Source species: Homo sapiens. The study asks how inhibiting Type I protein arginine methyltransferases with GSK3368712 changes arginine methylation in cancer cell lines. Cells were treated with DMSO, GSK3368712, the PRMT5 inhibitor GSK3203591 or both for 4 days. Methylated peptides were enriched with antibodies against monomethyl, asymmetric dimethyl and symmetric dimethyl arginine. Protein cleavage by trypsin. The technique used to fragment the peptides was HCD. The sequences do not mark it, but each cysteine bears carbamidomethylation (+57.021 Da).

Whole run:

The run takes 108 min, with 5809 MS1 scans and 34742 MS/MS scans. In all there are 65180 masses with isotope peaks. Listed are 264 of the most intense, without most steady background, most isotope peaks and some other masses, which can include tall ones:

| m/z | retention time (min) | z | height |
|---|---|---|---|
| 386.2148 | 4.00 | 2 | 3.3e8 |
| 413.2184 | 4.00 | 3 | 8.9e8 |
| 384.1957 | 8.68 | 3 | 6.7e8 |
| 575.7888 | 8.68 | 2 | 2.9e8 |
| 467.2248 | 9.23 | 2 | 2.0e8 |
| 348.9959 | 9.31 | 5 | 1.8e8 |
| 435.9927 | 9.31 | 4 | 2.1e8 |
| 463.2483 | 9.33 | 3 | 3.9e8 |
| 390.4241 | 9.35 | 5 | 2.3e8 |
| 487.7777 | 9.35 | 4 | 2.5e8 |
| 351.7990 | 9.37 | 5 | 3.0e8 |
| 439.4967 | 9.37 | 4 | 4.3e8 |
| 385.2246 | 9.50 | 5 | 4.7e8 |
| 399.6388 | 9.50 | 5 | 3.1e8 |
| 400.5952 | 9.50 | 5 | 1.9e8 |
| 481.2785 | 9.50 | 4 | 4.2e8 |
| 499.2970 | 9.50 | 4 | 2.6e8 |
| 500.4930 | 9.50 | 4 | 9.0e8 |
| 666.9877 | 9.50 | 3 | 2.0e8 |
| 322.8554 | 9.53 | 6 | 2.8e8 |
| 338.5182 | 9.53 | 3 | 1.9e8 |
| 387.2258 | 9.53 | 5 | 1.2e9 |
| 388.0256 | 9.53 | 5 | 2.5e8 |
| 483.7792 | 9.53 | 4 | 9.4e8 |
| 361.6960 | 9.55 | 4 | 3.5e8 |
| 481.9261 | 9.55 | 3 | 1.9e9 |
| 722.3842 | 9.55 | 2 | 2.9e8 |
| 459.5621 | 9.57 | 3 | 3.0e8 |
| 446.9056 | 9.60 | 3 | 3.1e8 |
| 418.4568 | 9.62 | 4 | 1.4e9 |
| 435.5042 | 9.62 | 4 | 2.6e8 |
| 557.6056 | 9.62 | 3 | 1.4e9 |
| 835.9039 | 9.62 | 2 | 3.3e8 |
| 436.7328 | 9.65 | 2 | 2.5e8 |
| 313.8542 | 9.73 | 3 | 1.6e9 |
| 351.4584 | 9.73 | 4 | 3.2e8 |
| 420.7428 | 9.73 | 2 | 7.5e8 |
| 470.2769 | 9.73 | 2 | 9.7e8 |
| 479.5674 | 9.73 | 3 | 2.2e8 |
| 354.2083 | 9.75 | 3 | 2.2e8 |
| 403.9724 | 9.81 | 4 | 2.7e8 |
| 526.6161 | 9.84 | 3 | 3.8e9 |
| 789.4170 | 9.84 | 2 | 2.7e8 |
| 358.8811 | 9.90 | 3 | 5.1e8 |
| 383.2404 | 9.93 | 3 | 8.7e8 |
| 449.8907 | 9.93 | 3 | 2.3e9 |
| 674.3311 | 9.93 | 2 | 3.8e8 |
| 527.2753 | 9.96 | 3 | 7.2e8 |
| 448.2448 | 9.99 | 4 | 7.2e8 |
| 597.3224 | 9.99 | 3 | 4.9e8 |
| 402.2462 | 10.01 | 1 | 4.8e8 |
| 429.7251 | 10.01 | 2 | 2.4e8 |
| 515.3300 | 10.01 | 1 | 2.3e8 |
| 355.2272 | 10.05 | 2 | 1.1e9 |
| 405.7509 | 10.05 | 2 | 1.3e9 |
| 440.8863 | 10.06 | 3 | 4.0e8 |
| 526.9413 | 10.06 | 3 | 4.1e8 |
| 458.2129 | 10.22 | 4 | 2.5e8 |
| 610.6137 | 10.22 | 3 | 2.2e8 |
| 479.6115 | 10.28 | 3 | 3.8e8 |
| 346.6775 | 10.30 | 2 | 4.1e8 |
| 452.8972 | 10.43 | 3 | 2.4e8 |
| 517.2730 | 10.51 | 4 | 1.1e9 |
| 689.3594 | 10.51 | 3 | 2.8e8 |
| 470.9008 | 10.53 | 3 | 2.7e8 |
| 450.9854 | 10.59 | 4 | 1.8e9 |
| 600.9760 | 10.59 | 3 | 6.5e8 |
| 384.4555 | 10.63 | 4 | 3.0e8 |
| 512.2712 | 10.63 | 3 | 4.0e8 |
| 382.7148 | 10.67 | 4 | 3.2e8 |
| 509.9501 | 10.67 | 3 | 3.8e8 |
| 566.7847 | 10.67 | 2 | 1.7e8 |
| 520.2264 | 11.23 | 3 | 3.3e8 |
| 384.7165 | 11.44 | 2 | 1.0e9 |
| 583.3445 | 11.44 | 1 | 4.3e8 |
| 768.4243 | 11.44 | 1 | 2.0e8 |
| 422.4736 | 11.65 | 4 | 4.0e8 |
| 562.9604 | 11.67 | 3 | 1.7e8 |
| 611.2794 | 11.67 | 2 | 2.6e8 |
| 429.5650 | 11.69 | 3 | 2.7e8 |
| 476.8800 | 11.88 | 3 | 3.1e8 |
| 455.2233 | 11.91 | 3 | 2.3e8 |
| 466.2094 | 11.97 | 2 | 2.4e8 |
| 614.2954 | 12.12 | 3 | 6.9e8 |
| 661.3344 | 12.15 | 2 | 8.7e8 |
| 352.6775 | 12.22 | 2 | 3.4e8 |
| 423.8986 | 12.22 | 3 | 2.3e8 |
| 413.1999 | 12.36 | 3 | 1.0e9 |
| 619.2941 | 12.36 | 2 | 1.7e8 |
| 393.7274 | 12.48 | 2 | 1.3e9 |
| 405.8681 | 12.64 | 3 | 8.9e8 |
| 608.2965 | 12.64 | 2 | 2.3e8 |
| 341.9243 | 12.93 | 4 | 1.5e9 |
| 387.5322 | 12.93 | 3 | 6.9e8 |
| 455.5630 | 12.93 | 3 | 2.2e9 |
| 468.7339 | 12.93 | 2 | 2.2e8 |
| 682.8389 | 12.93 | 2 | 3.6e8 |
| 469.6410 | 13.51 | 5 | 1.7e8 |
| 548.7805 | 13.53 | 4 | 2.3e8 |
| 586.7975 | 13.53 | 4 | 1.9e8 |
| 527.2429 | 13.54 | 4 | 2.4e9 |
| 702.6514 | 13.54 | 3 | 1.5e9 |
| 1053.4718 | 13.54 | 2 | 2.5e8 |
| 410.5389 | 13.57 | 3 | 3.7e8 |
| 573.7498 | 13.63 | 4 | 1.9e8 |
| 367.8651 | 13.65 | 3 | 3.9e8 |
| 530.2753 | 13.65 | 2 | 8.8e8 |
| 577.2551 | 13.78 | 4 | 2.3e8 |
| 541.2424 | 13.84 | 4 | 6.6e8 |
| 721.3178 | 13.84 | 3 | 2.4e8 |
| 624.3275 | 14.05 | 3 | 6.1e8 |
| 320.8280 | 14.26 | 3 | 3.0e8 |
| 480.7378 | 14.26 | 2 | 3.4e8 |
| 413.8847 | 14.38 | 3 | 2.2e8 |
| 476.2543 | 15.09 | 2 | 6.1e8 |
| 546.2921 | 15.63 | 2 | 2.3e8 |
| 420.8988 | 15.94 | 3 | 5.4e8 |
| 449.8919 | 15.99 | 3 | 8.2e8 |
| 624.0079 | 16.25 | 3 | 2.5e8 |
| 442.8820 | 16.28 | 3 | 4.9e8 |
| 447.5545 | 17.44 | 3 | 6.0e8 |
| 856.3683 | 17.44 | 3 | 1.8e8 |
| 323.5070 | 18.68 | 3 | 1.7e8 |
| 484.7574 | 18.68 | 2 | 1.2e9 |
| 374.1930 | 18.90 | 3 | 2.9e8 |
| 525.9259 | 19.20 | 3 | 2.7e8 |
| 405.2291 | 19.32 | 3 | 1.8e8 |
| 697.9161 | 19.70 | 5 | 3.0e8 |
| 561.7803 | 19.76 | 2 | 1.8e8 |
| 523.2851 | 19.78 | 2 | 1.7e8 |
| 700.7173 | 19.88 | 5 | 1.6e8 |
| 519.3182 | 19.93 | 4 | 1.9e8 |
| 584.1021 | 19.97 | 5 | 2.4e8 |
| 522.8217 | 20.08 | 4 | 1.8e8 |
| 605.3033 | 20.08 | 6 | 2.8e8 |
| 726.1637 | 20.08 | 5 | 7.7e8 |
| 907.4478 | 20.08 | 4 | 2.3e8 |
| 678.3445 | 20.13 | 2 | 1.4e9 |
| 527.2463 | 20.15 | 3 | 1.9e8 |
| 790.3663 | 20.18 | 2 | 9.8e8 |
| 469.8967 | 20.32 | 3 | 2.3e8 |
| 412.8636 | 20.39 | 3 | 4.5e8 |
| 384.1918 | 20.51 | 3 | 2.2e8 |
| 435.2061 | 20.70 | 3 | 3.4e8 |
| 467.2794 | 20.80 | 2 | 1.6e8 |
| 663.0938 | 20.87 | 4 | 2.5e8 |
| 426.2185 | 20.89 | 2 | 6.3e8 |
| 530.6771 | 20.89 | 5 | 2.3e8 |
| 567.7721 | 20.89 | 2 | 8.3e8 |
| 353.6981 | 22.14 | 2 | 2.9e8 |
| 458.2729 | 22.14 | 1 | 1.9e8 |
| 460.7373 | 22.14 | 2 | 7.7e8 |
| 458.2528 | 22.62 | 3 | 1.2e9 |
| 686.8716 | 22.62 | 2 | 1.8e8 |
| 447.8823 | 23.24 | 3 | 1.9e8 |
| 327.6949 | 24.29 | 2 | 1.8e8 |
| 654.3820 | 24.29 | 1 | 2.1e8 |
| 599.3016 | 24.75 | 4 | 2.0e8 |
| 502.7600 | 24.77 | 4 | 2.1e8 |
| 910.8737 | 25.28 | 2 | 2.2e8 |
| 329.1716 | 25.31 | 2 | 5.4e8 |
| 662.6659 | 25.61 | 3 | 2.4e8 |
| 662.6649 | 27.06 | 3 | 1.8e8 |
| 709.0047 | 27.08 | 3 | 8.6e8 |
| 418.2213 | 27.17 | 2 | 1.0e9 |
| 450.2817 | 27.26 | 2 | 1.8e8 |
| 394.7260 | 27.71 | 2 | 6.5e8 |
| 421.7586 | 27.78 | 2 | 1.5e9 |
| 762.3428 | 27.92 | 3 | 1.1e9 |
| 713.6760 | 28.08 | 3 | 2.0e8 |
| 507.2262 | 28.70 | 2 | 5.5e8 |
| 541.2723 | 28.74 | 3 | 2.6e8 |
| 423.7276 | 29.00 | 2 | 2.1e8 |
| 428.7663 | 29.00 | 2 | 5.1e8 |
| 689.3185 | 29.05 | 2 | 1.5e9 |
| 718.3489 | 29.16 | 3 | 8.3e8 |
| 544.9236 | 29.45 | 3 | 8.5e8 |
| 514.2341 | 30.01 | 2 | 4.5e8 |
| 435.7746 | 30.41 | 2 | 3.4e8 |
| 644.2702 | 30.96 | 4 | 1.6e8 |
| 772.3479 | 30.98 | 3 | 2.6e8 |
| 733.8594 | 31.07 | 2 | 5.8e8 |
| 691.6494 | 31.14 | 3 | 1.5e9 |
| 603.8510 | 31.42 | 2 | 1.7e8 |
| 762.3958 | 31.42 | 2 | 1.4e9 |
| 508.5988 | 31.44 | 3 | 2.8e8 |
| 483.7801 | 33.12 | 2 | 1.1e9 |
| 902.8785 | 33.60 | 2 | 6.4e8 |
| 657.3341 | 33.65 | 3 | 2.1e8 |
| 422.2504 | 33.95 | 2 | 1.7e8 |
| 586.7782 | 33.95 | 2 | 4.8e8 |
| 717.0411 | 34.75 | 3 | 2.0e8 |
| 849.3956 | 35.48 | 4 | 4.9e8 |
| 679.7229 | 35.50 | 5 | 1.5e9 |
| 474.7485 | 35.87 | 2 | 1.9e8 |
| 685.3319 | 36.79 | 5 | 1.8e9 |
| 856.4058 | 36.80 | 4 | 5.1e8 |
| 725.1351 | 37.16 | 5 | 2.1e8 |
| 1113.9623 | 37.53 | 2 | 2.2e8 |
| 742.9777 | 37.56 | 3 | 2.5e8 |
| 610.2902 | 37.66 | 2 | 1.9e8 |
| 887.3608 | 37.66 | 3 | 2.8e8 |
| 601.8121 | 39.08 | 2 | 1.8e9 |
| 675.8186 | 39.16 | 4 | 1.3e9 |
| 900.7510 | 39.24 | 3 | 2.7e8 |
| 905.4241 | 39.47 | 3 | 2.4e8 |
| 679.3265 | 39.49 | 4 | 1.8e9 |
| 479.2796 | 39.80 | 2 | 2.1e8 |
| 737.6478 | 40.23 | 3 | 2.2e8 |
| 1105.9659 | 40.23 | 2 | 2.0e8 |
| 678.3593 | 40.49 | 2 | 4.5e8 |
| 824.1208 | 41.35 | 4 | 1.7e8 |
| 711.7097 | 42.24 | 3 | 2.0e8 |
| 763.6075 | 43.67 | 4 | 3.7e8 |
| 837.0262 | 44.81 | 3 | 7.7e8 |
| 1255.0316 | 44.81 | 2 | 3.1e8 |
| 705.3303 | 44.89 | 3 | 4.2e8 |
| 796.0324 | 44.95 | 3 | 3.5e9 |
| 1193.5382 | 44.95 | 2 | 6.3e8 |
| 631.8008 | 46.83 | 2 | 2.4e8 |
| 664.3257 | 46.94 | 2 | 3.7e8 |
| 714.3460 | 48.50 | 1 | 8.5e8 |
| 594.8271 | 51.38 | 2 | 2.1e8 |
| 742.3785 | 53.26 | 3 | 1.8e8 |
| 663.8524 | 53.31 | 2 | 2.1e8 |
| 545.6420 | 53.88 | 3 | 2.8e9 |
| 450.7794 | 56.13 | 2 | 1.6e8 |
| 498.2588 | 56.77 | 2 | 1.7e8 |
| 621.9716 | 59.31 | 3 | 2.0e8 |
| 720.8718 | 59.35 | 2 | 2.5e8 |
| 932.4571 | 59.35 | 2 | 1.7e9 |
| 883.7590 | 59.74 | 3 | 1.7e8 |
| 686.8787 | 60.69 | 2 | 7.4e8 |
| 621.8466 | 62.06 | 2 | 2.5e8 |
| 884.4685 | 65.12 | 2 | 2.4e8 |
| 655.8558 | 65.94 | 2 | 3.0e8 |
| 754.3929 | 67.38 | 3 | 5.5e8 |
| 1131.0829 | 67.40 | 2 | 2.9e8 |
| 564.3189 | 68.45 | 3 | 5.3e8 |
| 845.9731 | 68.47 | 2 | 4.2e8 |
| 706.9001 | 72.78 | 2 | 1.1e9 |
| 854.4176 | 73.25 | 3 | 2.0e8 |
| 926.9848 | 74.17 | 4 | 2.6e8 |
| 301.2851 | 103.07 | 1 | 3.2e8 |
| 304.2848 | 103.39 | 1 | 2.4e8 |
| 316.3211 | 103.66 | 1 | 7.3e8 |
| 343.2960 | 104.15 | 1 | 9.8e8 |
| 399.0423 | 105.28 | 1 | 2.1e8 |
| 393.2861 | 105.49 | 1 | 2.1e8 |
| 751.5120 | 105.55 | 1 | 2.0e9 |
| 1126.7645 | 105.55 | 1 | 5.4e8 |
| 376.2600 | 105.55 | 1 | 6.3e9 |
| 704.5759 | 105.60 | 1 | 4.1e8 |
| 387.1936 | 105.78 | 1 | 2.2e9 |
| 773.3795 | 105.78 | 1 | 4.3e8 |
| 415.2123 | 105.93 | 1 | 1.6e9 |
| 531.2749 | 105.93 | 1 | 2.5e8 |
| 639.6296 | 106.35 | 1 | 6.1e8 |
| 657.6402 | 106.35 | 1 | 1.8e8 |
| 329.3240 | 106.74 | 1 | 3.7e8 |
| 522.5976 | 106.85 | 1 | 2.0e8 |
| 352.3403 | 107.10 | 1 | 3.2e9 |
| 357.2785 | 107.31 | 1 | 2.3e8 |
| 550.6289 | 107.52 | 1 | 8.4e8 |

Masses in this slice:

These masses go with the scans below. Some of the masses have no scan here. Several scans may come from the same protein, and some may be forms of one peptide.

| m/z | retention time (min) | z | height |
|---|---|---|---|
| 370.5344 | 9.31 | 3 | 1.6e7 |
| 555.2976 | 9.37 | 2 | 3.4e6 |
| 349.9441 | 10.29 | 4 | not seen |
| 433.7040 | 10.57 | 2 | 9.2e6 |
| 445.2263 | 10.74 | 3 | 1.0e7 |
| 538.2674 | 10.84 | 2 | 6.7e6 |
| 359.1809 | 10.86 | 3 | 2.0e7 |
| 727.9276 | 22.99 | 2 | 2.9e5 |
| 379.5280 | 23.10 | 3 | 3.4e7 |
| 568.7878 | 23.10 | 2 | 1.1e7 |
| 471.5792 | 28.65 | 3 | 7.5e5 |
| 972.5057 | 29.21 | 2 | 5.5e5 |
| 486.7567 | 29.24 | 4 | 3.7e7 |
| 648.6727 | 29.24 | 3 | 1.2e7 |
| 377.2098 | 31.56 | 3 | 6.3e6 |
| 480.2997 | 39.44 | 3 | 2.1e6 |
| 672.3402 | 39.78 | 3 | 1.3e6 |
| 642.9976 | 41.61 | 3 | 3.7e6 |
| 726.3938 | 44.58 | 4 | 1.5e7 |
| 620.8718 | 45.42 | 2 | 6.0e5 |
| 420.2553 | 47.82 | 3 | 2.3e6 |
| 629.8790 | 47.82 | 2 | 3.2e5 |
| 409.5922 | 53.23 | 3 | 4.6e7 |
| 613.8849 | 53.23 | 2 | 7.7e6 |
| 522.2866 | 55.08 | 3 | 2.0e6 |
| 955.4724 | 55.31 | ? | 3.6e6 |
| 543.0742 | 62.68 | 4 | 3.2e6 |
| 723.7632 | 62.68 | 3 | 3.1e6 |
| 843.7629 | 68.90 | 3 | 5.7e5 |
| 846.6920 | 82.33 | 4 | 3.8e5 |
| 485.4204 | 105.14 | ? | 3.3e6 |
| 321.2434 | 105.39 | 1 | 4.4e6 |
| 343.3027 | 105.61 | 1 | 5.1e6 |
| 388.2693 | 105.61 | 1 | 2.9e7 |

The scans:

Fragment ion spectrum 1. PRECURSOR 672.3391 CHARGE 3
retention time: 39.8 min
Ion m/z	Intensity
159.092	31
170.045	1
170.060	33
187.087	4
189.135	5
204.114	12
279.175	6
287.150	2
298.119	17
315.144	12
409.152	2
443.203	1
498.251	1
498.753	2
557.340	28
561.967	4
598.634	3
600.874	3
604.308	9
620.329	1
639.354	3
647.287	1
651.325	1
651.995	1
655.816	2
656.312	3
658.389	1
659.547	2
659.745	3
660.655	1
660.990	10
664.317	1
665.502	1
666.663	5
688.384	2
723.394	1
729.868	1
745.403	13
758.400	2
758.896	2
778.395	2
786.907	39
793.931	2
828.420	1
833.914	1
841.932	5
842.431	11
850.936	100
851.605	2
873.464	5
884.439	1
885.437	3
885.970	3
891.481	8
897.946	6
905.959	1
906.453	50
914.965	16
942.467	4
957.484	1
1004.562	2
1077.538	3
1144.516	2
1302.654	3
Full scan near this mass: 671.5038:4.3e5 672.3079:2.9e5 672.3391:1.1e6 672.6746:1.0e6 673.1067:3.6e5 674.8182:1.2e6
Assigned peaks: {"189.135": "y1 +R(+14.02)", "557.340": "y5", "279.175": "y5 2+", "688.384": "y6 +M", "745.403": "y7 +G", "873.464": "y8 +Q", "1077.538": "y10 +GF", "1302.654": "y12 +PQ", "758.400": "y14 2+ +GR", "786.907": "y15 2+ +G", "850.936": "y16 2+ +Q", "914.965": "y17 2+ +Q", "315.144": "b2 +WQ", "443.203": "b3 +Q", "498.251": "b9 2+", "664.317": "b12 2+ +FQG", "778.395": "y15-NH3 2+", "841.932": "y16-H2O 2+", "842.431": "y16-NH3 2+", "905.959": "y17-H2O 2+", "906.453": "y17-NH3 2+", "298.119": "b2-NH3", "655.816": "b12-NH3 2+", "287.150": "a2", "666.663": "parent-NH3 3+", "159.092": "imm. W", "498.753": "b9 2+ isotope", "758.896": "y14 2+ isotope"}
Proposed peptide: WQQGGRPQGFQGMPSAIR(+14.02) 0.99

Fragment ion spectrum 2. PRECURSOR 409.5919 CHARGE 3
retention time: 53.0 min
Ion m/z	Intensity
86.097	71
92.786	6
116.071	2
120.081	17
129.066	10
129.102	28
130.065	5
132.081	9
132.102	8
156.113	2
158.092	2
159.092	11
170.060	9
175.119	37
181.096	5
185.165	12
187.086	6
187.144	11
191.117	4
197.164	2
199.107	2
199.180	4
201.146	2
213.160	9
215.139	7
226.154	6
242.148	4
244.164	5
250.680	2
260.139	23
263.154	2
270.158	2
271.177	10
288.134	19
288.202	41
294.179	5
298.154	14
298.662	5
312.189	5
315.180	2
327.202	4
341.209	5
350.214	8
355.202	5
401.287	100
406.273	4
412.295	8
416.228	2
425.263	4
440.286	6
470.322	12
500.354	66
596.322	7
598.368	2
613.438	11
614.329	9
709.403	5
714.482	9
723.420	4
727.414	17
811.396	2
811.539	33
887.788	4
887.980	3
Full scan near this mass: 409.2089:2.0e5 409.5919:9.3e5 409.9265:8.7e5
Assigned peaks: {"175.119": "y1 +R", "288.202": "y2 +L", "401.287": "y3 +I", "201.146": "y3 2+", "500.354": "y4 +V", "250.680": "y4 2+", "613.438": "y5 +L", "714.482": "y6 +T", "811.539": "y7 +P", "406.273": "y7 2+", "470.322": "y8 2+ +K", "288.134": "b2 +TW", "416.228": "b3 +K", "614.329": "b5 +PT", "727.414": "b6 +L", "158.092": "y1-NH3", "271.177": "y2-NH3", "596.322": "b5-H2O", "298.662": "b5-H2O 2+", "709.403": "b6-H2O", "355.202": "b6-H2O 2+", "260.139": "a2", "181.096": "int(PT-H2O)", "185.165": "int(LV-CO)", "187.144": "int(TL-CO)", "199.107": "int(PT)", "213.160": "int(LV)", "215.139": "int(TL)", "226.154": "int(KP)", "294.179": "int(PTL-H2O)", "312.189": "int(PTL)", "315.180": "int(WK)", "327.202": "int(KPT)", "440.286": "int(KPTL)", "86.097": "imm. L/I", "159.092": "imm. W"}
Proposed peptide: TWKPTLVILR 0.99

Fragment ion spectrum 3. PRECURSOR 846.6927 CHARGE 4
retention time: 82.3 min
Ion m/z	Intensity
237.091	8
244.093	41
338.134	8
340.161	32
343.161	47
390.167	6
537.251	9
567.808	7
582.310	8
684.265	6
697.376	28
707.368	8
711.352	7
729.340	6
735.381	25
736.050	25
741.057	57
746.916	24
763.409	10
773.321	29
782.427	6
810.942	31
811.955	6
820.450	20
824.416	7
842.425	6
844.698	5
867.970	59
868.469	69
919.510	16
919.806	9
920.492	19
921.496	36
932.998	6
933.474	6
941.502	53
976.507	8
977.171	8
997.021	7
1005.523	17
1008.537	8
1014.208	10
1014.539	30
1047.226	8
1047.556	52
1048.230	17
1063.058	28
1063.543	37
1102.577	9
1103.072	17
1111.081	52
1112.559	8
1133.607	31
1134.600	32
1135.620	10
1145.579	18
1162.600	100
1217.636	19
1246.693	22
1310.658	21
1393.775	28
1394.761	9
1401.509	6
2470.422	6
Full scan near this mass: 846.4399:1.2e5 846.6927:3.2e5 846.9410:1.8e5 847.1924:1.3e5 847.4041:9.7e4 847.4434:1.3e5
Assigned peaks: {"1133.607": "y9", "1246.693": "y10 +I", "1393.775": "y11 +F", "697.376": "y11 2+", "746.916": "y12 2+ +V", "782.427": "y13 2+ +A", "810.942": "y14 2+ +G", "867.970": "y15 2+ +N", "941.502": "y16 2+ +F", "1063.058": "y18 2+ +NE", "1014.539": "y27 3+", "1047.556": "y28 3+ +V", "244.093": "b2 +NE", "343.161": "b3 +V", "763.409": "b7", "1063.543": "b10 +WGG", "1162.600": "b11 +V", "932.998": "y16-NH3 2+", "997.021": "y17-H2O 2+", "1102.577": "y19-H2O 2+", "1103.072": "y19-NH3 2+", "1145.579": "b11-NH3", "1134.600": "a11", "842.425": "parent-NH3 4+", "868.469": "y15 2+ isotope"}
Proposed peptide: NEVIGIHWGGVPNEFNGAVFINENVRNFLK 0.90

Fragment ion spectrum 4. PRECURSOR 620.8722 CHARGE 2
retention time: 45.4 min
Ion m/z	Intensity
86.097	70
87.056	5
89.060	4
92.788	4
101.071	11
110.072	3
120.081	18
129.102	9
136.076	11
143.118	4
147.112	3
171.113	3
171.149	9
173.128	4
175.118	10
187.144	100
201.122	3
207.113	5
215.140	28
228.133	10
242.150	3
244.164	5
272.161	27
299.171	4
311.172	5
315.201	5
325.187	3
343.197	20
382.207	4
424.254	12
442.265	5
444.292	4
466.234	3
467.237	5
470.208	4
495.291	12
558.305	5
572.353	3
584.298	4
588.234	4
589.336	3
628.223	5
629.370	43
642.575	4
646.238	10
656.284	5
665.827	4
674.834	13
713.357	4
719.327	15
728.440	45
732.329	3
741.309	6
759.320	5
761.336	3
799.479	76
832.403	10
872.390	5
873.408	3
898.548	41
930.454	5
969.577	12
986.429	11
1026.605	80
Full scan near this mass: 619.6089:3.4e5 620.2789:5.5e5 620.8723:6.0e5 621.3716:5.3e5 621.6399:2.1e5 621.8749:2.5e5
Assigned peaks: {"175.118": "y1 +R", "444.292": "y4 +LGV", "572.353": "y5 +Q", "629.370": "y6 +G", "728.440": "y7 +V", "799.479": "y8 +A", "898.548": "y9 +V", "969.577": "y10 +A", "1026.605": "y11 +G", "215.140": "b2 +TI", "272.161": "b3 +G", "343.197": "b4 +A", "442.265": "b5 +V", "325.187": "b4-H2O", "424.254": "b5-H2O", "495.291": "b6-H2O", "187.144": "a2", "244.164": "a3", "315.201": "a4", "143.118": "int(IG-CO)", "171.113": "int(IG)", "228.133": "int(GAV)", "242.150": "int(QL)", "299.171": "int(GQL)", "86.097": "imm. L/I", "101.071": "imm. Q"}
Proposed peptide: TIGAVAVGQLGVR 0.99

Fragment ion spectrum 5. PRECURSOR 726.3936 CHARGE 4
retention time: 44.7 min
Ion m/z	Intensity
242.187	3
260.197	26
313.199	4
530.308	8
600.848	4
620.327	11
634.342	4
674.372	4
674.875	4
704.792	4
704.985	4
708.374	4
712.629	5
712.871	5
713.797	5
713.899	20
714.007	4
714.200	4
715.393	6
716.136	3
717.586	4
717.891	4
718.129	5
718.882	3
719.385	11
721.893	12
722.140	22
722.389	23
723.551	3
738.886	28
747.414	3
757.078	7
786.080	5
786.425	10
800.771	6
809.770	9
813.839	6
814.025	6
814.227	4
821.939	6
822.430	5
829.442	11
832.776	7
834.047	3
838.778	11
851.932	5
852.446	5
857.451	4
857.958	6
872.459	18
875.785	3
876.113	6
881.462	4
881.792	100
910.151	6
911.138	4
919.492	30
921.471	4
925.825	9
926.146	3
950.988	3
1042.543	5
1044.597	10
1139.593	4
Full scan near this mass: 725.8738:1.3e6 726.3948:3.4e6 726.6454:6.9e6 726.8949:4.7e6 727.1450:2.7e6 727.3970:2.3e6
Assigned peaks: {"260.197": "y2 +LK", "634.342": "y6", "747.414": "y7 +L", "1044.597": "y10 +PSI", "600.848": "y11 2+ +R", "713.899": "y13 2+ +PE", "821.939": "y15 2+ +SE", "857.451": "y16 2+ +A", "1042.543": "y19 2+ +PSW", "1139.593": "y21 2+ +PP", "313.199": "b6 2+", "674.372": "b13 2+", "738.886": "b14 2+ +E", "851.932": "b16 2+ +PE", "620.327": "b17 3+ +R", "719.385": "b20 3+ +PSI", "757.078": "b21 3+ +L", "786.080": "b22 3+ +S", "809.770": "b23 3+ +A", "838.778": "b24 3+ +S", "881.792": "b25 3+ +E", "919.492": "b26 3+ +L", "242.187": "y2-H2O", "921.471": "b17-NH3 2+", "721.893": "parent-H2O 4+", "722.140": "parent-NH3 4+", "674.875": "b13 2+ isotope", "722.389": "parent-NH3 4+ isotope", "857.958": "y16 2+ isotope"}
Proposed peptide: GLR(+28.03)GRGPPPSWASEPERPSILSASELK 0.45; alternatively GLRGR(+28.03)GPPPSWASEPERPSILSASELK 0.45

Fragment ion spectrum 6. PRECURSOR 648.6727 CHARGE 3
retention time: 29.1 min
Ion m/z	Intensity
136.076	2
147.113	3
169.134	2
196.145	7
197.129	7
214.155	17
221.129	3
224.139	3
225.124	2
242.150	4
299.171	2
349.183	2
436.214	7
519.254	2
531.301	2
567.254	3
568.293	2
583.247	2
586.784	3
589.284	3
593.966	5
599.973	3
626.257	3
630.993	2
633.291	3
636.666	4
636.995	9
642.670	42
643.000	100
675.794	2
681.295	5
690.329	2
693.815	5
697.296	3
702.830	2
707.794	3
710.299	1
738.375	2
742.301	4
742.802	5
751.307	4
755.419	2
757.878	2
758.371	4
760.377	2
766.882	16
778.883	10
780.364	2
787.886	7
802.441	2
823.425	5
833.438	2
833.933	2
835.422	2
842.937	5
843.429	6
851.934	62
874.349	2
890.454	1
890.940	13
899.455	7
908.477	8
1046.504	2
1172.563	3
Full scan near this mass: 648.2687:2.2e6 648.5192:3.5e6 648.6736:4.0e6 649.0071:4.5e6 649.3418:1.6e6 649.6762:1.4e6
Assigned peaks: {"147.113": "y1 +K", "1172.563": "y13", "586.784": "y13 2+", "738.375": "y15 2+ +FR", "766.882": "y16 2+ +G", "823.425": "y17 2+ +L", "851.934": "y18 2+ +G", "568.293": "y18 3+", "908.477": "y19 2+ +I", "242.150": "b2 +QI", "299.171": "b3 +G", "899.455": "b19 2+", "757.878": "y16-H2O 2+", "758.371": "y16-NH3 2+", "842.937": "y18-H2O 2+", "843.429": "y18-NH3 2+", "224.139": "b2-H2O", "225.124": "b2-NH3", "755.419": "b7-NH3", "890.454": "b19-H2O 2+", "890.940": "b19-NH3 2+", "214.155": "a2", "642.670": "parent-H2O 3+", "643.000": "parent-NH3 3+"}
Proposed peptide: QIGLGFRPPGSGR(+14.02)GSGGSDK 0.90

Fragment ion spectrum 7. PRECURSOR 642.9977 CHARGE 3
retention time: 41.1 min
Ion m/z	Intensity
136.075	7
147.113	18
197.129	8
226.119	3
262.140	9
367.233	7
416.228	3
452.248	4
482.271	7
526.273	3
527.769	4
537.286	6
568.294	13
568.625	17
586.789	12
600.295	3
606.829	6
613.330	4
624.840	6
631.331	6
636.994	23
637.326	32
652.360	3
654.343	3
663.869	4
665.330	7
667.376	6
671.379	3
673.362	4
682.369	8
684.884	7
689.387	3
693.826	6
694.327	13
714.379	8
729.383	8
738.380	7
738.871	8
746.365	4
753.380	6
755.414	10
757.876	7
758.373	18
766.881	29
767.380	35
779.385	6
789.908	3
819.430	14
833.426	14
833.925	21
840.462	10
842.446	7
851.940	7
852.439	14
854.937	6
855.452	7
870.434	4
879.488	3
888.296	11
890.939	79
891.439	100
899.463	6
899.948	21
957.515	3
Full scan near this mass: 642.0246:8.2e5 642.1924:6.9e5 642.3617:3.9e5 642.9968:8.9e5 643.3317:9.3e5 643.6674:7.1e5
Relative to scan 6, the neutral mass is about 17.02 Da lighter. Shared peaks include scan 6's y1, y13 2+, y15 2+, y16 2+, y18 2+ and y18 3+. Shifted by that mass, divided by the ion's charge: that scan's b19 2+ to 890.939.
Assigned peaks: {"147.113": "y1 +K", "262.140": "y2 +D", "586.789": "y13 2+", "738.380": "y15 2+ +FR", "766.881": "y16 2+ +G", "851.940": "y18 2+ +GL", "568.294": "y18 3+", "452.248": "b5", "755.414": "b7 +FR", "789.908": "b17 2+", "833.426": "b18 2+ +S", "890.939": "b19 2+ +D", "757.876": "y16-H2O 2+", "758.373": "y16-NH3 2+", "899.463": "y19-H2O 2+", "899.948": "y19-NH3 2+", "652.360": "b13-NH3 2+", "197.129": "a2", "636.994": "parent-H2O 3+", "637.326": "parent-NH3 3+", "526.273": "int(PGSGR(+14.02)G)", "568.625": "y18 3+ isotope", "767.380": "y16 2+ isotope", "833.925": "b18 2+ isotope", "891.439": "b19 2+ isotope"}
Proposed peptide: (-17.03)-QIGLGFRPPGSGR(+14.02)GSGGSDK 0.85

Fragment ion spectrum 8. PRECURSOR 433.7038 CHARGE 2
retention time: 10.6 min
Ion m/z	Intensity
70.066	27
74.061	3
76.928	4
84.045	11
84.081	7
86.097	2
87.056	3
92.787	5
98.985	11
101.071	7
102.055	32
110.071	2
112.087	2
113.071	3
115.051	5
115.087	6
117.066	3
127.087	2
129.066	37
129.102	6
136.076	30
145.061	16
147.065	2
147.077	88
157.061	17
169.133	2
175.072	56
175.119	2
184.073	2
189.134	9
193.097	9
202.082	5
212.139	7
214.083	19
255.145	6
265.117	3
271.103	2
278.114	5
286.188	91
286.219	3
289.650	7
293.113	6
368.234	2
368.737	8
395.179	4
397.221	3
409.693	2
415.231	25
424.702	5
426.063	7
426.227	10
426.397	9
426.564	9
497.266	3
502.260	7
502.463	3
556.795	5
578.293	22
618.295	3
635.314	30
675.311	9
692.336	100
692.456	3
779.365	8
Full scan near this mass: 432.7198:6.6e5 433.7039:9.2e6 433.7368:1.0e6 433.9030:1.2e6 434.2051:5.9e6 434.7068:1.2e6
Assigned peaks: {"189.134": "y1 +R(+14.02)", "286.188": "y2 +P", "415.231": "y3 +E", "578.293": "y4 +Y", "289.650": "y4 2+", "635.314": "y5 +G", "692.336": "y6 +G", "779.365": "y7 +S", "175.072": "b2 +SS", "397.221": "y3-H2O", "675.311": "y6-NH3", "157.061": "b2-H2O", "214.083": "b3-H2O", "271.103": "b4-H2O", "147.077": "a2", "424.702": "parent-H2O 2+", "87.056": "int(GG-CO)", "115.051": "int(GG)", "117.066": "int(SG-CO)", "145.061": "int(SG)", "184.073": "int(SGG-H2O)", "202.082": "int(SGG)", "265.117": "int(YE-CO)", "278.114": "int(GGY)", "293.113": "int(YE)", "70.066": "imm. P", "84.045": "imm. E-H2O", "102.055": "imm. E", "136.076": "imm. Y"}
Proposed peptide: SSGGYEPR(+14.02) 0.99

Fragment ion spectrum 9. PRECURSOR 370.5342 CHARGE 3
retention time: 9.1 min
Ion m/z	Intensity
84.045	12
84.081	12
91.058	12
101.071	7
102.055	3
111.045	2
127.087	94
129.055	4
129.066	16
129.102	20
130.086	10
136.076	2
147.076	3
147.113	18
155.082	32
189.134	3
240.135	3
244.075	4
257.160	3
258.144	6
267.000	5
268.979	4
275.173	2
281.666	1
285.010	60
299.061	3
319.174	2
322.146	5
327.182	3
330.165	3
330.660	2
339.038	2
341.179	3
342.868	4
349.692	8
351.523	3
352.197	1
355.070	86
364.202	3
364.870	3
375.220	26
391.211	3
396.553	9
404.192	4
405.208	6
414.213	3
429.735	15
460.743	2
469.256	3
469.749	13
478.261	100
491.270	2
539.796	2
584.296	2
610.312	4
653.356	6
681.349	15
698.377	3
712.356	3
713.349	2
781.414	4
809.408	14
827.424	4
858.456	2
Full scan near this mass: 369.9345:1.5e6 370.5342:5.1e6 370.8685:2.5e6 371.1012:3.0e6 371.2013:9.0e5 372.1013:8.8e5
Assigned peaks: {"147.113": "y1 +K", "275.173": "y2 +Q", "858.456": "y8", "429.735": "y8 2+", "478.261": "y9 2+ +P", "319.174": "y9 3+", "155.082": "b2 +GP", "129.102": "y1-H2O", "130.086": "y1-NH3", "257.160": "y2-H2O", "258.144": "y2-NH3", "469.749": "y9-NH3 2+", "127.087": "a2", "584.296": "int(PR(+14.02)GGMA)", "610.312": "int(PPR(+14.02)GGM)", "84.045": "imm. Q-NH3", "84.081": "imm. K-NH3", "101.071": "imm. Q"}
Proposed peptide: GPPPR(+14.02)GGMAQK 0.90

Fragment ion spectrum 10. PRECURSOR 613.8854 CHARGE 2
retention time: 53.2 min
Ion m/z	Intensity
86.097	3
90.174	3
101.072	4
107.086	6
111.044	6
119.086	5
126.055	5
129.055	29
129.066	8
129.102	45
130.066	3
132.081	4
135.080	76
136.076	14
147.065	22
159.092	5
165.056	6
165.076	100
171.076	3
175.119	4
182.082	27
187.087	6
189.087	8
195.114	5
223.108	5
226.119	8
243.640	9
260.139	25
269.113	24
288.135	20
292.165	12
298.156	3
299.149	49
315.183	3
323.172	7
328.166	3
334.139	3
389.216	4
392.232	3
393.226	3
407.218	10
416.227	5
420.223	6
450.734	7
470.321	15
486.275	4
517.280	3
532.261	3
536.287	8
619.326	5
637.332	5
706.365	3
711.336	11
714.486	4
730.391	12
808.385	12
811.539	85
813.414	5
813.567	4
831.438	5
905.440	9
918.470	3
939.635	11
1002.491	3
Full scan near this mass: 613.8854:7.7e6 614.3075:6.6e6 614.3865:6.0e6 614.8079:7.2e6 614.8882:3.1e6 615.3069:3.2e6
Same neutral mass as scan 2, at another charge and at about the same time. Recurring here: that scan's b2, b3, y1, y6, y7 and y8 2+.
Assigned peaks: {"175.119": "y1 +R", "714.486": "y6", "811.539": "y7 +P", "939.635": "y8 +K", "470.321": "y8 2+", "288.135": "b2 +TW", "416.227": "b3 +K", "260.139": "a2", "86.097": "imm. L/I", "159.092": "imm. W"}
Proposed peptide: TWKPTLVILR 0.90

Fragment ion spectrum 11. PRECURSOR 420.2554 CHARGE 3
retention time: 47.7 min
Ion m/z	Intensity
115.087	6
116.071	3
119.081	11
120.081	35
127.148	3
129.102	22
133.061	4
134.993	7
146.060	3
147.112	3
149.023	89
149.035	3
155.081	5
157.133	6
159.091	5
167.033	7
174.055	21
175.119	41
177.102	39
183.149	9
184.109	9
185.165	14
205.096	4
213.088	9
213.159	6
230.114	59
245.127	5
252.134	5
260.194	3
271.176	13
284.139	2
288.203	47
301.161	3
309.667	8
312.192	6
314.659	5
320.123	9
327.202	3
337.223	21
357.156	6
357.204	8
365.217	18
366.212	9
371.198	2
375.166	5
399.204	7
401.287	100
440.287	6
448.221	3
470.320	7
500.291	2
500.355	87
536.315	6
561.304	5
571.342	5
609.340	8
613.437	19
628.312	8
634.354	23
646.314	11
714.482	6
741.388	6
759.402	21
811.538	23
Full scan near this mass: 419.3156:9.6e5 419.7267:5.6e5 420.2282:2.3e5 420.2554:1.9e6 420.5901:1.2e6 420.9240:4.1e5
Compared with scan 10, the neutral mass is about 31.99 Da heavier. Recurring here: scan 10's y1, y6, y7 and y8 2+. Moved by the same mass: that scan's b2 to 320.123, b3 to 448.221.
Assigned peaks: {"175.119": "y1 +R", "288.203": "y2 +L", "401.287": "y3 +I", "500.355": "y4 +V", "613.437": "y5 +L", "714.482": "y6 +T", "811.538": "y7 +P", "470.320": "y8 2+ +K", "320.123": "b2 +TW(+31.99)", "448.221": "b3 +K", "646.314": "b5 +PT", "759.402": "b6 +L", "271.176": "y2-NH3", "628.312": "b5-H2O", "314.659": "b5-H2O 2+", "741.388": "b6-H2O", "371.198": "b6-H2O 2+", "185.165": "int(LV-CO)", "213.159": "int(LV)", "312.192": "int(PTL)", "327.202": "int(KPT)", "440.287": "int(KPTL)", "159.091": "imm. W"}
Proposed peptide: TW(+31.99)KPTLVILR 0.90

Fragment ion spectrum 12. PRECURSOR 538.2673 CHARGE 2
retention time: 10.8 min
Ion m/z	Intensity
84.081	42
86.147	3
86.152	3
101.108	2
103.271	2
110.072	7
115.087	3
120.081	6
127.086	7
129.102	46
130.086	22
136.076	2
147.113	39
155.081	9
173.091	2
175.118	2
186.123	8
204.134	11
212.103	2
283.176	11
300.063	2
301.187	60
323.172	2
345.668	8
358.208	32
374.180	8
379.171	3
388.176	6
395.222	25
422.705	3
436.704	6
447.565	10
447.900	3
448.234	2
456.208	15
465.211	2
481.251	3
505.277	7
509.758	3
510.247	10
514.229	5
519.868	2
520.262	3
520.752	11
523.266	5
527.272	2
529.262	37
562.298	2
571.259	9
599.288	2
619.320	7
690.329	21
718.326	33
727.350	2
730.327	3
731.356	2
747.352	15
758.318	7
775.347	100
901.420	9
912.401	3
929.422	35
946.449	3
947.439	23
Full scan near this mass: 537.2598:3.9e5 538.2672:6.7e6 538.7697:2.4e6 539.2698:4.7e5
Assigned peaks: {"147.113": "y1 +K", "204.134": "y2 +G", "301.187": "y3 +P", "358.208": "y4 +G", "505.277": "y5 +F", "562.298": "y6 +G", "619.320": "y7 +G", "395.222": "y8 2+ +R(+14.02)", "481.251": "y10 2+ +GD", "509.758": "y11 2+ +G", "571.259": "b7", "718.326": "b8 +F", "775.347": "b9 +G", "388.176": "b9 2+", "436.704": "b10 2+ +P", "929.422": "b11 +G", "465.211": "b11 2+", "129.102": "y1-H2O", "130.086": "y1-NH3", "186.123": "y2-H2O", "283.176": "y3-H2O", "758.318": "b9-NH3", "379.171": "b9-H2O 2+", "912.401": "b11-NH3", "456.208": "b11-H2O 2+", "690.329": "a8", "747.352": "a9", "529.262": "parent-H2O 2+", "127.086": "int(GP-CO)", "155.081": "int(GP)", "212.103": "int(GPG)", "84.081": "imm. K-NH3", "101.108": "imm. K", "120.081": "imm. F"}
Proposed peptide: GGGDR(+14.02)GGFGPGK 0.99

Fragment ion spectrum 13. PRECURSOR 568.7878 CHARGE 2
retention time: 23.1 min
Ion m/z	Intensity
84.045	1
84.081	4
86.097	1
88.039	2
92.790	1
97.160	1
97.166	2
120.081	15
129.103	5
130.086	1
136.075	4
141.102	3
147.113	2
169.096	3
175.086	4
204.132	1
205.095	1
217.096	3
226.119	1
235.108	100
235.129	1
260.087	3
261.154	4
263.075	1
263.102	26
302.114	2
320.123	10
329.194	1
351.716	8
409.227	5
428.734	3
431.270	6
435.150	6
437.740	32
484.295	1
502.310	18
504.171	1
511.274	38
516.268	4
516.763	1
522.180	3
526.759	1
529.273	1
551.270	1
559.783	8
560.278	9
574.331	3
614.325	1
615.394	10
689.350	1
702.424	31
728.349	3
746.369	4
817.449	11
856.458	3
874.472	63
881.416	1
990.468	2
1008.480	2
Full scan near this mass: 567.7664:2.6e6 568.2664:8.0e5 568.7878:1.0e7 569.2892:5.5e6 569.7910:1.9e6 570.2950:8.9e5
Assigned peaks: {"147.113": "y1 +K", "204.132": "y2 +G", "261.154": "y3 +G", "431.270": "y4 +R(+14.02)", "502.310": "y5 +A", "615.394": "y6 +L", "702.424": "y7 +S", "351.716": "y7 2+", "817.449": "y8 +D", "409.227": "y8 2+", "874.472": "y9 +G", "437.740": "y9 2+", "511.274": "y10 2+ +F", "263.102": "b2 +DF", "320.123": "b3 +G", "435.150": "b4 +D", "522.180": "b5 +S", "990.468": "b10", "129.103": "y1-H2O", "130.086": "y1-NH3", "856.458": "y9-H2O", "428.734": "y9-H2O 2+", "302.114": "b3-H2O", "504.171": "b5-H2O", "88.039": "a1", "235.108": "a2", "559.783": "parent-H2O 2+", "560.278": "parent-NH3 2+", "205.095": "int(FG)", "260.087": "int(GDS)", "84.081": "imm. K-NH3", "86.097": "imm. L/I", "120.081": "imm. F"}
Proposed peptide: DFGDSLAR(+14.02)GGK 0.99

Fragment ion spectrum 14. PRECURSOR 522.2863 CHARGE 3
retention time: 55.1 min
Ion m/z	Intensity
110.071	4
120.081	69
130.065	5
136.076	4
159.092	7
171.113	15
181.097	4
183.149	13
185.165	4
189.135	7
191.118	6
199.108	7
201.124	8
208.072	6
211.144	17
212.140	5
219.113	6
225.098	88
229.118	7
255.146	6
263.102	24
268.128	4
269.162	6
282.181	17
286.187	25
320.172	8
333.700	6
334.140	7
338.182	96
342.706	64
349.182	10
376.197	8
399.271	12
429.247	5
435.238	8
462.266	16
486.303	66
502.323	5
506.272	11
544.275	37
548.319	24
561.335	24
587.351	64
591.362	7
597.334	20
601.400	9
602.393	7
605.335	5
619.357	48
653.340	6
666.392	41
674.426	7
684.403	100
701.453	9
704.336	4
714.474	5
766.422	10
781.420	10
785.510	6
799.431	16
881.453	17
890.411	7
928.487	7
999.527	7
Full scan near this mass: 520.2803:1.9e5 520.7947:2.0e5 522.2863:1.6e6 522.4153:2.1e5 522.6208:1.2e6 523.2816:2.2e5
Assigned peaks: {"189.135": "y1 +R(+14.02)", "286.187": "y2 +P", "399.271": "y3 +I", "486.303": "y4 +S", "587.351": "y5 +T", "684.403": "y6 +P", "342.706": "y6 2+", "799.431": "y7 +D", "225.098": "b2 +SH", "338.182": "b3 +I", "435.238": "b4 +P", "548.319": "b5 +L", "619.357": "b6 +A", "766.422": "b7 +F", "881.453": "b8 +D", "269.162": "y2-NH3", "666.392": "y6-H2O", "333.700": "y6-H2O 2+", "781.420": "y7-H2O", "928.487": "y8-H2O", "999.527": "y9-H2O", "605.335": "y11-H2O 2+", "320.172": "b3-H2O", "591.362": "a6", "171.113": "int(PT-CO)", "181.097": "int(PT-H2O)", "183.149": "int(IP-CO)", "191.118": "int(AF-CO)", "199.108": "int(PT)", "201.124": "int(SI)", "211.144": "int(IP)", "219.113": "int(AF)", "263.102": "int(FD)", "282.181": "int(PLA)", "334.140": "int(AFD)", "429.247": "int(PLAF)", "544.275": "int(PLAFD)", "110.071": "imm. H", "120.081": "imm. F"}
Proposed peptide: SHIPLAFDPTSIPR(+14.02) 0.99

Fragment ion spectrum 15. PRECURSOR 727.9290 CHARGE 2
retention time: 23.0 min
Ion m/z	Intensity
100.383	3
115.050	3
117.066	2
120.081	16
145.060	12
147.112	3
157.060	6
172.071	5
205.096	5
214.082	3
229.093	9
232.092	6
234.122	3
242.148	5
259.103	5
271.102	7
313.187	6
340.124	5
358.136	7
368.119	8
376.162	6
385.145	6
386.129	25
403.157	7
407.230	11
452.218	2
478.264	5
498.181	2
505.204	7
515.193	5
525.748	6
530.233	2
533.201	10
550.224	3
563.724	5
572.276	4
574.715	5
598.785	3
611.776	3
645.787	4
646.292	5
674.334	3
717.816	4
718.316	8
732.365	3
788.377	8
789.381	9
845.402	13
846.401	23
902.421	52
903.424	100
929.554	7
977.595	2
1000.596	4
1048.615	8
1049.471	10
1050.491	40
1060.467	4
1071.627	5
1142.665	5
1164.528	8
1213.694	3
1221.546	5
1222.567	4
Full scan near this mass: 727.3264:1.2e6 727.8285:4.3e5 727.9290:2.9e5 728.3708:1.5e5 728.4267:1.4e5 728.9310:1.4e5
Assigned peaks: {"147.112": "y1 +K", "407.230": "y3 +PY", "478.264": "y4 +A", "929.554": "y8", "1000.596": "y9 +A", "1071.627": "y10 +A", "1142.665": "y11 +A", "1213.694": "y12 +A", "242.148": "b3 +AAV", "313.187": "b4 +A", "977.595": "b11", "1048.615": "b12 +A"}
Proposed peptide: AAVAAAAPR(+28.03)AVAPYK 0.35

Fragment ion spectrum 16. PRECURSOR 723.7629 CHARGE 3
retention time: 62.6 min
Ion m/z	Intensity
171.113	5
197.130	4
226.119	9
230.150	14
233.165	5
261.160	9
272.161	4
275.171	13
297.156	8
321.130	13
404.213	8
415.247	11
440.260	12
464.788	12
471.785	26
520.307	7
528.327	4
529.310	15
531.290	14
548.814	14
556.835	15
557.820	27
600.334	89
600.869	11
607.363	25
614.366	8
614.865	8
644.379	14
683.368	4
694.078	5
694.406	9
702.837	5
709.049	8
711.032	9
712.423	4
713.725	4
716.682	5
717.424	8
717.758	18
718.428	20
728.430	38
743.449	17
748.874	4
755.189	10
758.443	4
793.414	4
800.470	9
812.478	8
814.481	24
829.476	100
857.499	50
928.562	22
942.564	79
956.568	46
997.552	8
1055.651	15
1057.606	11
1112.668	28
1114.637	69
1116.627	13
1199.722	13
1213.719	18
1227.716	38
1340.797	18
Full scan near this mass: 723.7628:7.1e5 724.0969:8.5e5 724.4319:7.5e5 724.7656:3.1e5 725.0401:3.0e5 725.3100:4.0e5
Assigned peaks: {"275.171": "y3 +GAK", "404.213": "y4 +E", "600.334": "y6 +PV", "728.430": "y7 +K", "829.476": "y8 +T", "415.247": "y8 2+", "942.564": "y9 +I", "471.785": "y9 2+", "1055.651": "y10 +I", "528.327": "y10 2+", "1112.668": "y11 +G", "556.835": "y11 2+", "1213.719": "y12 +T", "607.363": "y12 2+", "644.379": "b6", "743.449": "b7 +V", "800.470": "b8 +G", "857.499": "b9 +G", "956.568": "b10 +V", "1057.606": "b11 +T", "529.310": "b11 2+", "1114.637": "b12 +G", "557.820": "b12 2+", "1227.716": "b13 +I", "614.366": "b13 2+", "1340.797": "b14 +I", "520.307": "b11-H2O 2+", "548.814": "b12-H2O 2+", "712.423": "b15-H2O 2+", "1199.722": "a13", "717.758": "parent-H2O 3+", "171.113": "int(GI)", "197.130": "int(PV)", "230.150": "int(TK)", "233.165": "int(FL-CO)", "261.160": "int(FL)", "272.161": "int(TGI)", "614.865": "b13 2+ isotope"}
Proposed peptide: GFLR(+14.02)GVVGGVTGIITKPVEGAK 0.99

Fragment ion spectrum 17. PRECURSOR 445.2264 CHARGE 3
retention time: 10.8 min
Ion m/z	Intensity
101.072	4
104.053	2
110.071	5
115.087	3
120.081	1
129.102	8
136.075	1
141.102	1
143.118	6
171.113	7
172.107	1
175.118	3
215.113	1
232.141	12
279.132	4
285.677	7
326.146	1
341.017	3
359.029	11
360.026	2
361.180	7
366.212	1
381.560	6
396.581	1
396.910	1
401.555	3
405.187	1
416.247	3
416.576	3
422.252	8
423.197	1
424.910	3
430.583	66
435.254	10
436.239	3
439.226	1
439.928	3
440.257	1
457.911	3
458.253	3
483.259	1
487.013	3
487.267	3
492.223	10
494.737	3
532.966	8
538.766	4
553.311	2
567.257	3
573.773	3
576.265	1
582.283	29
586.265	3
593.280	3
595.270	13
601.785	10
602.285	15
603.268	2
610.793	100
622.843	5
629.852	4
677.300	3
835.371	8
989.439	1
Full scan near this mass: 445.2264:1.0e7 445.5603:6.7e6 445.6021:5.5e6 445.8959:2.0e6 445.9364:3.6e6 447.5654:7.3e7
Assigned peaks: {"175.118": "y1 +R", "232.141": "y2 +G", "361.180": "y3 +E", "492.223": "y4 +M", "677.300": "y6 +GQ", "835.371": "y8 +GT", "538.766": "y10 2+ +GR(+28.03)", "582.283": "y11 2+ +S", "610.793": "y12 2+ +G", "171.113": "b2 +LG", "215.113": "y2-NH3", "573.773": "y11-NH3 2+", "601.785": "y12-H2O 2+", "602.285": "y12-NH3 2+", "143.118": "a2", "439.226": "parent-H2O 3+", "101.072": "imm. Q", "104.053": "imm. M"}
Proposed peptide: LGSGR(+28.03)GTGQMEGR 0.85

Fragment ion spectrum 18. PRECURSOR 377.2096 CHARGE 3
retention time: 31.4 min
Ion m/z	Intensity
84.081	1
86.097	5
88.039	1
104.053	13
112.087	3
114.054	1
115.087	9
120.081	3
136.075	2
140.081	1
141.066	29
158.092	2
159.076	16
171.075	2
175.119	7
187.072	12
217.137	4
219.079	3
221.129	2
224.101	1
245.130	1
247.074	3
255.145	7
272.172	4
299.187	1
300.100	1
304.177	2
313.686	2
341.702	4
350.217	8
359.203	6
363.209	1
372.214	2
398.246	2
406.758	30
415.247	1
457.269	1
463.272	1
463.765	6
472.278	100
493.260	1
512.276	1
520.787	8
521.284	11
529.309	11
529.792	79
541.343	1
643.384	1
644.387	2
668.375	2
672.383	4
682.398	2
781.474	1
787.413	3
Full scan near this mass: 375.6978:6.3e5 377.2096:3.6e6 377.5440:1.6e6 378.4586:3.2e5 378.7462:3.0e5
Assigned peaks: {"175.119": "y1 +R", "272.172": "y2 +P", "359.203": "y3 +S", "529.309": "y5 +GL", "350.217": "y6 2+ +R(+14.02)", "406.758": "y7 2+ +L", "472.278": "y8 2+ +M", "529.792": "y9 2+ +D", "187.072": "b2 +AD", "158.092": "y1-NH3", "255.145": "y2-NH3", "682.398": "y6-NH3", "341.702": "y6-NH3 2+", "398.246": "y7-NH3 2+", "463.272": "y8-H2O 2+", "463.765": "y8-NH3 2+", "520.787": "y9-H2O 2+", "521.284": "y9-NH3 2+", "300.100": "b3-H2O", "159.076": "a2", "217.137": "int(ML-CO)", "219.079": "int(DM-CO)", "245.130": "int(ML)", "247.074": "int(DM)", "415.247": "int(MLR(+14.02))", "86.097": "imm. L/I", "88.039": "imm. D", "104.053": "imm. M", "112.087": "imm. R-NH3"}
Proposed peptide: ADMLR(+14.02)GLSPR 0.95

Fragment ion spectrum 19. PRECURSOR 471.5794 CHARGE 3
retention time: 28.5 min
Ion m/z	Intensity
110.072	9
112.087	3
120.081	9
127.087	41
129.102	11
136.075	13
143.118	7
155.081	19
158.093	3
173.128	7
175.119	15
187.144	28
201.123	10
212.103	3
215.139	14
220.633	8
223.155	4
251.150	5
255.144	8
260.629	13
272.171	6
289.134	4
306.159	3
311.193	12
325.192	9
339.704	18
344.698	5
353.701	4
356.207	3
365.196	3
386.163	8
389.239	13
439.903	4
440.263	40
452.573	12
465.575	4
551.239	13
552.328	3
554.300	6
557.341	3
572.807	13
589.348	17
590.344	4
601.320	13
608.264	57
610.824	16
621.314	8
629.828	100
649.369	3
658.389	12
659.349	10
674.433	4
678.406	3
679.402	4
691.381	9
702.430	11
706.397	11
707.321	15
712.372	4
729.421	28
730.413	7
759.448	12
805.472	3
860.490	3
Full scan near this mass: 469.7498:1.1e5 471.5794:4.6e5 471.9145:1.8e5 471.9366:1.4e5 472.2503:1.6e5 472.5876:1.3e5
Assigned peaks: {"175.119": "y1 +R", "306.159": "y2 +M", "551.239": "y5 +GGM", "608.264": "y6 +G", "707.321": "y7 +V", "572.807": "y11 2+", "601.320": "y12 2+ +G", "629.828": "y13 2+ +G", "452.573": "y14 3+ +P", "155.081": "b2 +GP", "212.103": "b3 +G", "706.397": "b8", "353.701": "b8 2+", "805.472": "b9 +V", "554.300": "b13 2+", "158.093": "y1-NH3", "289.134": "y2-NH3", "621.314": "y13-NH3 2+", "344.698": "b8-H2O 2+", "127.087": "a2", "678.406": "a8", "465.575": "parent-H2O 3+", "112.087": "imm. R-NH3"}
Proposed peptide: GPGGPR(+14.02)GIVGGGMMR 0.99

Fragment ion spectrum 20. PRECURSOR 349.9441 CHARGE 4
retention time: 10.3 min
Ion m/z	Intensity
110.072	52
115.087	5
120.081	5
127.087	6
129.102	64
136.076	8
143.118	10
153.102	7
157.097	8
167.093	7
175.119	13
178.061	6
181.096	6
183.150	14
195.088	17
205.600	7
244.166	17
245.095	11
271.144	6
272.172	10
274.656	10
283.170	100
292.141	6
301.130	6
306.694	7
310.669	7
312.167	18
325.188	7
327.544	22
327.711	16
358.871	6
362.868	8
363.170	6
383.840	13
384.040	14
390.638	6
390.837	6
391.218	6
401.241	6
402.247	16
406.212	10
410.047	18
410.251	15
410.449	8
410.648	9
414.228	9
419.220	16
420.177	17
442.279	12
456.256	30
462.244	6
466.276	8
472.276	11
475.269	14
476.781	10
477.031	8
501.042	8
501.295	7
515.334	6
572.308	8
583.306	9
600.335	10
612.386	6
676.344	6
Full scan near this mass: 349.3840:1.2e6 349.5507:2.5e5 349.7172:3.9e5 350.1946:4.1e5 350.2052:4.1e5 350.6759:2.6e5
Assigned peaks: {"175.119": "y1 +R", "272.172": "y2 +P", "283.170": "y4 2+ +HR", "475.269": "y8 2+", "362.868": "y9 3+ +H", "572.308": "y10 2+ +G", "414.228": "y11 3+ +P", "157.097": "b2 +GV", "274.656": "y4-NH3 2+", "129.102": "a2", "292.141": "int(PGH)", "391.218": "int(HRP)", "462.244": "int(PGHAV)", "110.072": "imm. H"}
Proposed peptide: GVPGHAVVDHRPR 0.98

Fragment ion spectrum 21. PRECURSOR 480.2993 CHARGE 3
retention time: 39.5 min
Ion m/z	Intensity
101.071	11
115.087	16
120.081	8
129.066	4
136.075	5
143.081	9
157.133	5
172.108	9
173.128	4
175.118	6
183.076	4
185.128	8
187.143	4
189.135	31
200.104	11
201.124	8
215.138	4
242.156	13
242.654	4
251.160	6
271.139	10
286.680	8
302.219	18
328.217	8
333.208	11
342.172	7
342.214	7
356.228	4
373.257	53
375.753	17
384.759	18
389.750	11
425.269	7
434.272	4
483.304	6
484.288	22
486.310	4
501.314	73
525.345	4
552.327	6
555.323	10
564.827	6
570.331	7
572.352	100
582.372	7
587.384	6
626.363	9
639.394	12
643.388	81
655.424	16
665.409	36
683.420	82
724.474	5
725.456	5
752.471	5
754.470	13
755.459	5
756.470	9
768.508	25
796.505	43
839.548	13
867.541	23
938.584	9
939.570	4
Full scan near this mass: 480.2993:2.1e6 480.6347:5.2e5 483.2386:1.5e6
Assigned peaks: {"189.135": "y1 +R(+14.02)", "302.219": "y2 +L", "373.257": "y3 +A", "501.314": "y4 +Q", "251.160": "y4 2+", "572.352": "y5 +A", "286.680": "y5 2+", "643.388": "y6 +A", "756.470": "y7 +L", "582.372": "b6", "683.420": "b7 +T", "342.214": "b7 2+", "796.505": "b8 +L", "867.541": "b9 +A", "434.272": "b9 2+", "938.584": "b10 +A", "172.108": "y1-NH3", "356.228": "y3-NH3", "483.304": "y4-H2O", "484.288": "y4-NH3", "555.323": "y5-NH3", "626.363": "y6-NH3", "665.409": "b7-H2O", "333.208": "b7-H2O 2+", "389.750": "b8-H2O 2+", "425.269": "b9-H2O 2+", "655.424": "a7", "768.508": "a8", "839.548": "a9", "115.087": "int(AA-CO)", "129.066": "int(GA)", "143.081": "int(AA)", "157.133": "int(LA-CO)", "185.128": "int(LA)", "187.143": "int(TL-CO)", "200.104": "int(AQ)", "215.138": "int(TL)", "271.139": "int(AAQ)", "101.071": "imm. Q"}
Proposed peptide: LLR(+14.02)GAGTLAAQALR(+14.02) 0.85

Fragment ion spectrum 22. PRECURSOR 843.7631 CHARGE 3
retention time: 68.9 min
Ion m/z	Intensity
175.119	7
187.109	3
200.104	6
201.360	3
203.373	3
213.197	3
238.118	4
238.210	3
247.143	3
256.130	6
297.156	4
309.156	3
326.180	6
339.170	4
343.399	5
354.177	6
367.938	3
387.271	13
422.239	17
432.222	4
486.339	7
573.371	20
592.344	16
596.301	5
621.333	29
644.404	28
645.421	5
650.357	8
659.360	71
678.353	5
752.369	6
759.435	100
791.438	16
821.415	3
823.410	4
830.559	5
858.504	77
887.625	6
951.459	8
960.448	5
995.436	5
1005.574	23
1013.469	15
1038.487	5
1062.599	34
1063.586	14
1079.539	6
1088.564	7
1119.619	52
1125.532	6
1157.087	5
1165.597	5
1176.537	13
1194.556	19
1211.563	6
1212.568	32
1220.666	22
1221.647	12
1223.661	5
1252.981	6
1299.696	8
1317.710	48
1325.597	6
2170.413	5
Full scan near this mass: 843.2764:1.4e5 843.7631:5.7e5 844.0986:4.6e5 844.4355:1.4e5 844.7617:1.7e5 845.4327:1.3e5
Assigned peaks: {"175.119": "y1 +R", "387.271": "y3 +LV", "486.339": "y4 +V", "573.371": "y5 +S", "644.404": "y6 +A", "759.435": "y7 +D", "858.504": "y8 +V", "1005.574": "y9 +F", "1062.599": "y10 +G", "1119.619": "y11 +G", "1220.666": "y12 +T", "1317.710": "y13 +P", "659.360": "y13 2+", "1088.564": "y22 2+", "1165.597": "y24 2+ +PG", "200.104": "b3 +AGA", "297.156": "b4 +P", "354.177": "b5 +G", "621.333": "b8 +PGL", "678.353": "b9 +G", "791.438": "b10 +L", "951.459": "b11 +C", "1038.487": "b12 +S", "1125.532": "b13 +S", "1212.568": "b14 +S", "1299.696": "y13-H2O", "650.357": "y13-H2O 2+", "1079.539": "y22-H2O 2+", "1157.087": "y24-NH3 2+", "1194.556": "b14-H2O", "326.180": "a5", "187.109": "int(SV)", "238.118": "int(PTG-H2O)", "247.143": "int(FV)", "256.130": "int(PTG)", "309.156": "int(PGPG)", "422.239": "int(PGPGL)"}
Proposed peptide: AGAPGPGLGLCSSSPTGGFVDASVLVR 0.99

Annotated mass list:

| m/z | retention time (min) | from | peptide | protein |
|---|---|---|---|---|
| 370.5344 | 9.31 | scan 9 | GPPPR(+14.02)GGMAQK | G3BP2 |
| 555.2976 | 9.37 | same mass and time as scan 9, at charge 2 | GPPPR(+14.02)GGMAQK | G3BP2 |
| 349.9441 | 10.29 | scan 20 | GVPGHAVVDHRPR | RBM26 |
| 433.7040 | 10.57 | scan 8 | SSGGYEPR(+14.02) | FUS |
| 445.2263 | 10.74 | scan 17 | LGSGR(+28.03)GTGQMEGR | G3BP2 |
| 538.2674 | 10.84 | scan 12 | GGGDR(+14.02)GGFGPGK | FUS |
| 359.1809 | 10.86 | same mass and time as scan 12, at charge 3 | GGGDR(+14.02)GGFGPGK | FUS |
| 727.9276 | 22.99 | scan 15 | AAVAAAAPR(+28.03)AVAPYK (only a guess) | PABPC4, if the peptide is right |
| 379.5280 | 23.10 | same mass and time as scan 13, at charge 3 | DFGDSLAR(+14.02)GGK | VPS13C |
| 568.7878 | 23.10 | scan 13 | DFGDSLAR(+14.02)GGK | VPS13C |
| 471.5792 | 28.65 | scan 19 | GPGGPR(+14.02)GIVGGGMMR | G3BP2 |
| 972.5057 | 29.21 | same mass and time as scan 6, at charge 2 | QIGLGFRPPGSGR(+14.02)GSGGSDK | FXR2 |
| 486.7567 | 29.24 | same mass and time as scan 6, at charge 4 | QIGLGFRPPGSGR(+14.02)GSGGSDK | FXR2 |
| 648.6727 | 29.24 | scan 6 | QIGLGFRPPGSGR(+14.02)GSGGSDK | FXR2 |
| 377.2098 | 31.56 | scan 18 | ADMLR(+14.02)GLSPR | NCOR2 |
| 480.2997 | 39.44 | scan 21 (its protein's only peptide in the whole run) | LLR(+14.02)GAGTLAAQALR(+14.02) | COX5B (rests on one peptide) |
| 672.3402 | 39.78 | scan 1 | WQQGGRPQGFQGMPSAIR(+14.02) | PABPC4 |
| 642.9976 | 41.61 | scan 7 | (-17.03)-QIGLGFRPPGSGR(+14.02)GSGGSDK | FXR2 |
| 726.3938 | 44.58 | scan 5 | GLR(+28.03)GRGPPPSWASEPERPSILSASELK (site uncertain) | PRRC2C |
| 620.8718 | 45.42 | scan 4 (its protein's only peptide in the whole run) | TIGAVAVGQLGVR | WDFY4 (rests on one peptide) |
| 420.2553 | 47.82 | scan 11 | TW(+31.99)KPTLVILR | ARPC1B |
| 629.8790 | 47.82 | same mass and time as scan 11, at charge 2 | TW(+31.99)KPTLVILR | ARPC1B |
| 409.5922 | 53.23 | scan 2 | TWKPTLVILR | ARPC1B |
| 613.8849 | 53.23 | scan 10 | TWKPTLVILR | ARPC1B |
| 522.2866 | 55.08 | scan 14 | SHIPLAFDPTSIPR(+14.02) | NCOR2 |
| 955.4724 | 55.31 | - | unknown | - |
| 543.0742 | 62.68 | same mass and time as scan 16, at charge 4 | GFLR(+14.02)GVVGGVTGIITKPVEGAK | VPS13C |
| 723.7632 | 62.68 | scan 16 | GFLR(+14.02)GVVGGVTGIITKPVEGAK | VPS13C |
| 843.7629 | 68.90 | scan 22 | AGAPGPGLGLCSSSPTGGFVDASVLVR | EP400 |
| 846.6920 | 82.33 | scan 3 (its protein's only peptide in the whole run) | NEVIGIHWGGVPNEFNGAVFINENVRNFLK | sspA of Staphylococcus aureus, a contaminant (rests on one peptide) |
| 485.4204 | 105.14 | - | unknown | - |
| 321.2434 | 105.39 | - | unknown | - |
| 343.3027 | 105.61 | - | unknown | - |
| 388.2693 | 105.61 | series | likely a PEG-type polymer or detergent, one of a series with steps of C2H4O | - |

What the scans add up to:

- Scans 8 and 12: 2 peptides of RNA-binding protein FUS (FUS, P35637). These scans cover residues 235-242 and 499-510 of its 526 residues.
- Scans 9, 17 and 19: 3 peptides of Ras GTPase-activating protein-binding protein 2 (G3BP2, Q9UN86). These scans cover residues 433-447 and 453-476 of its 482 residues.
- Scans 13 and 16: 2 peptides of Intermembrane lipid transfer protein VPS13C (VPS13C, Q709C8). These scans cover residues 3512-3544 of its 3753 residues.
- Scans 14 and 18: 2 peptides of Nuclear receptor corepressor 2 (NCOR2, Q9Y618). These scans cover residues 1626-1639 and 1707-1716 of its 2514 residues.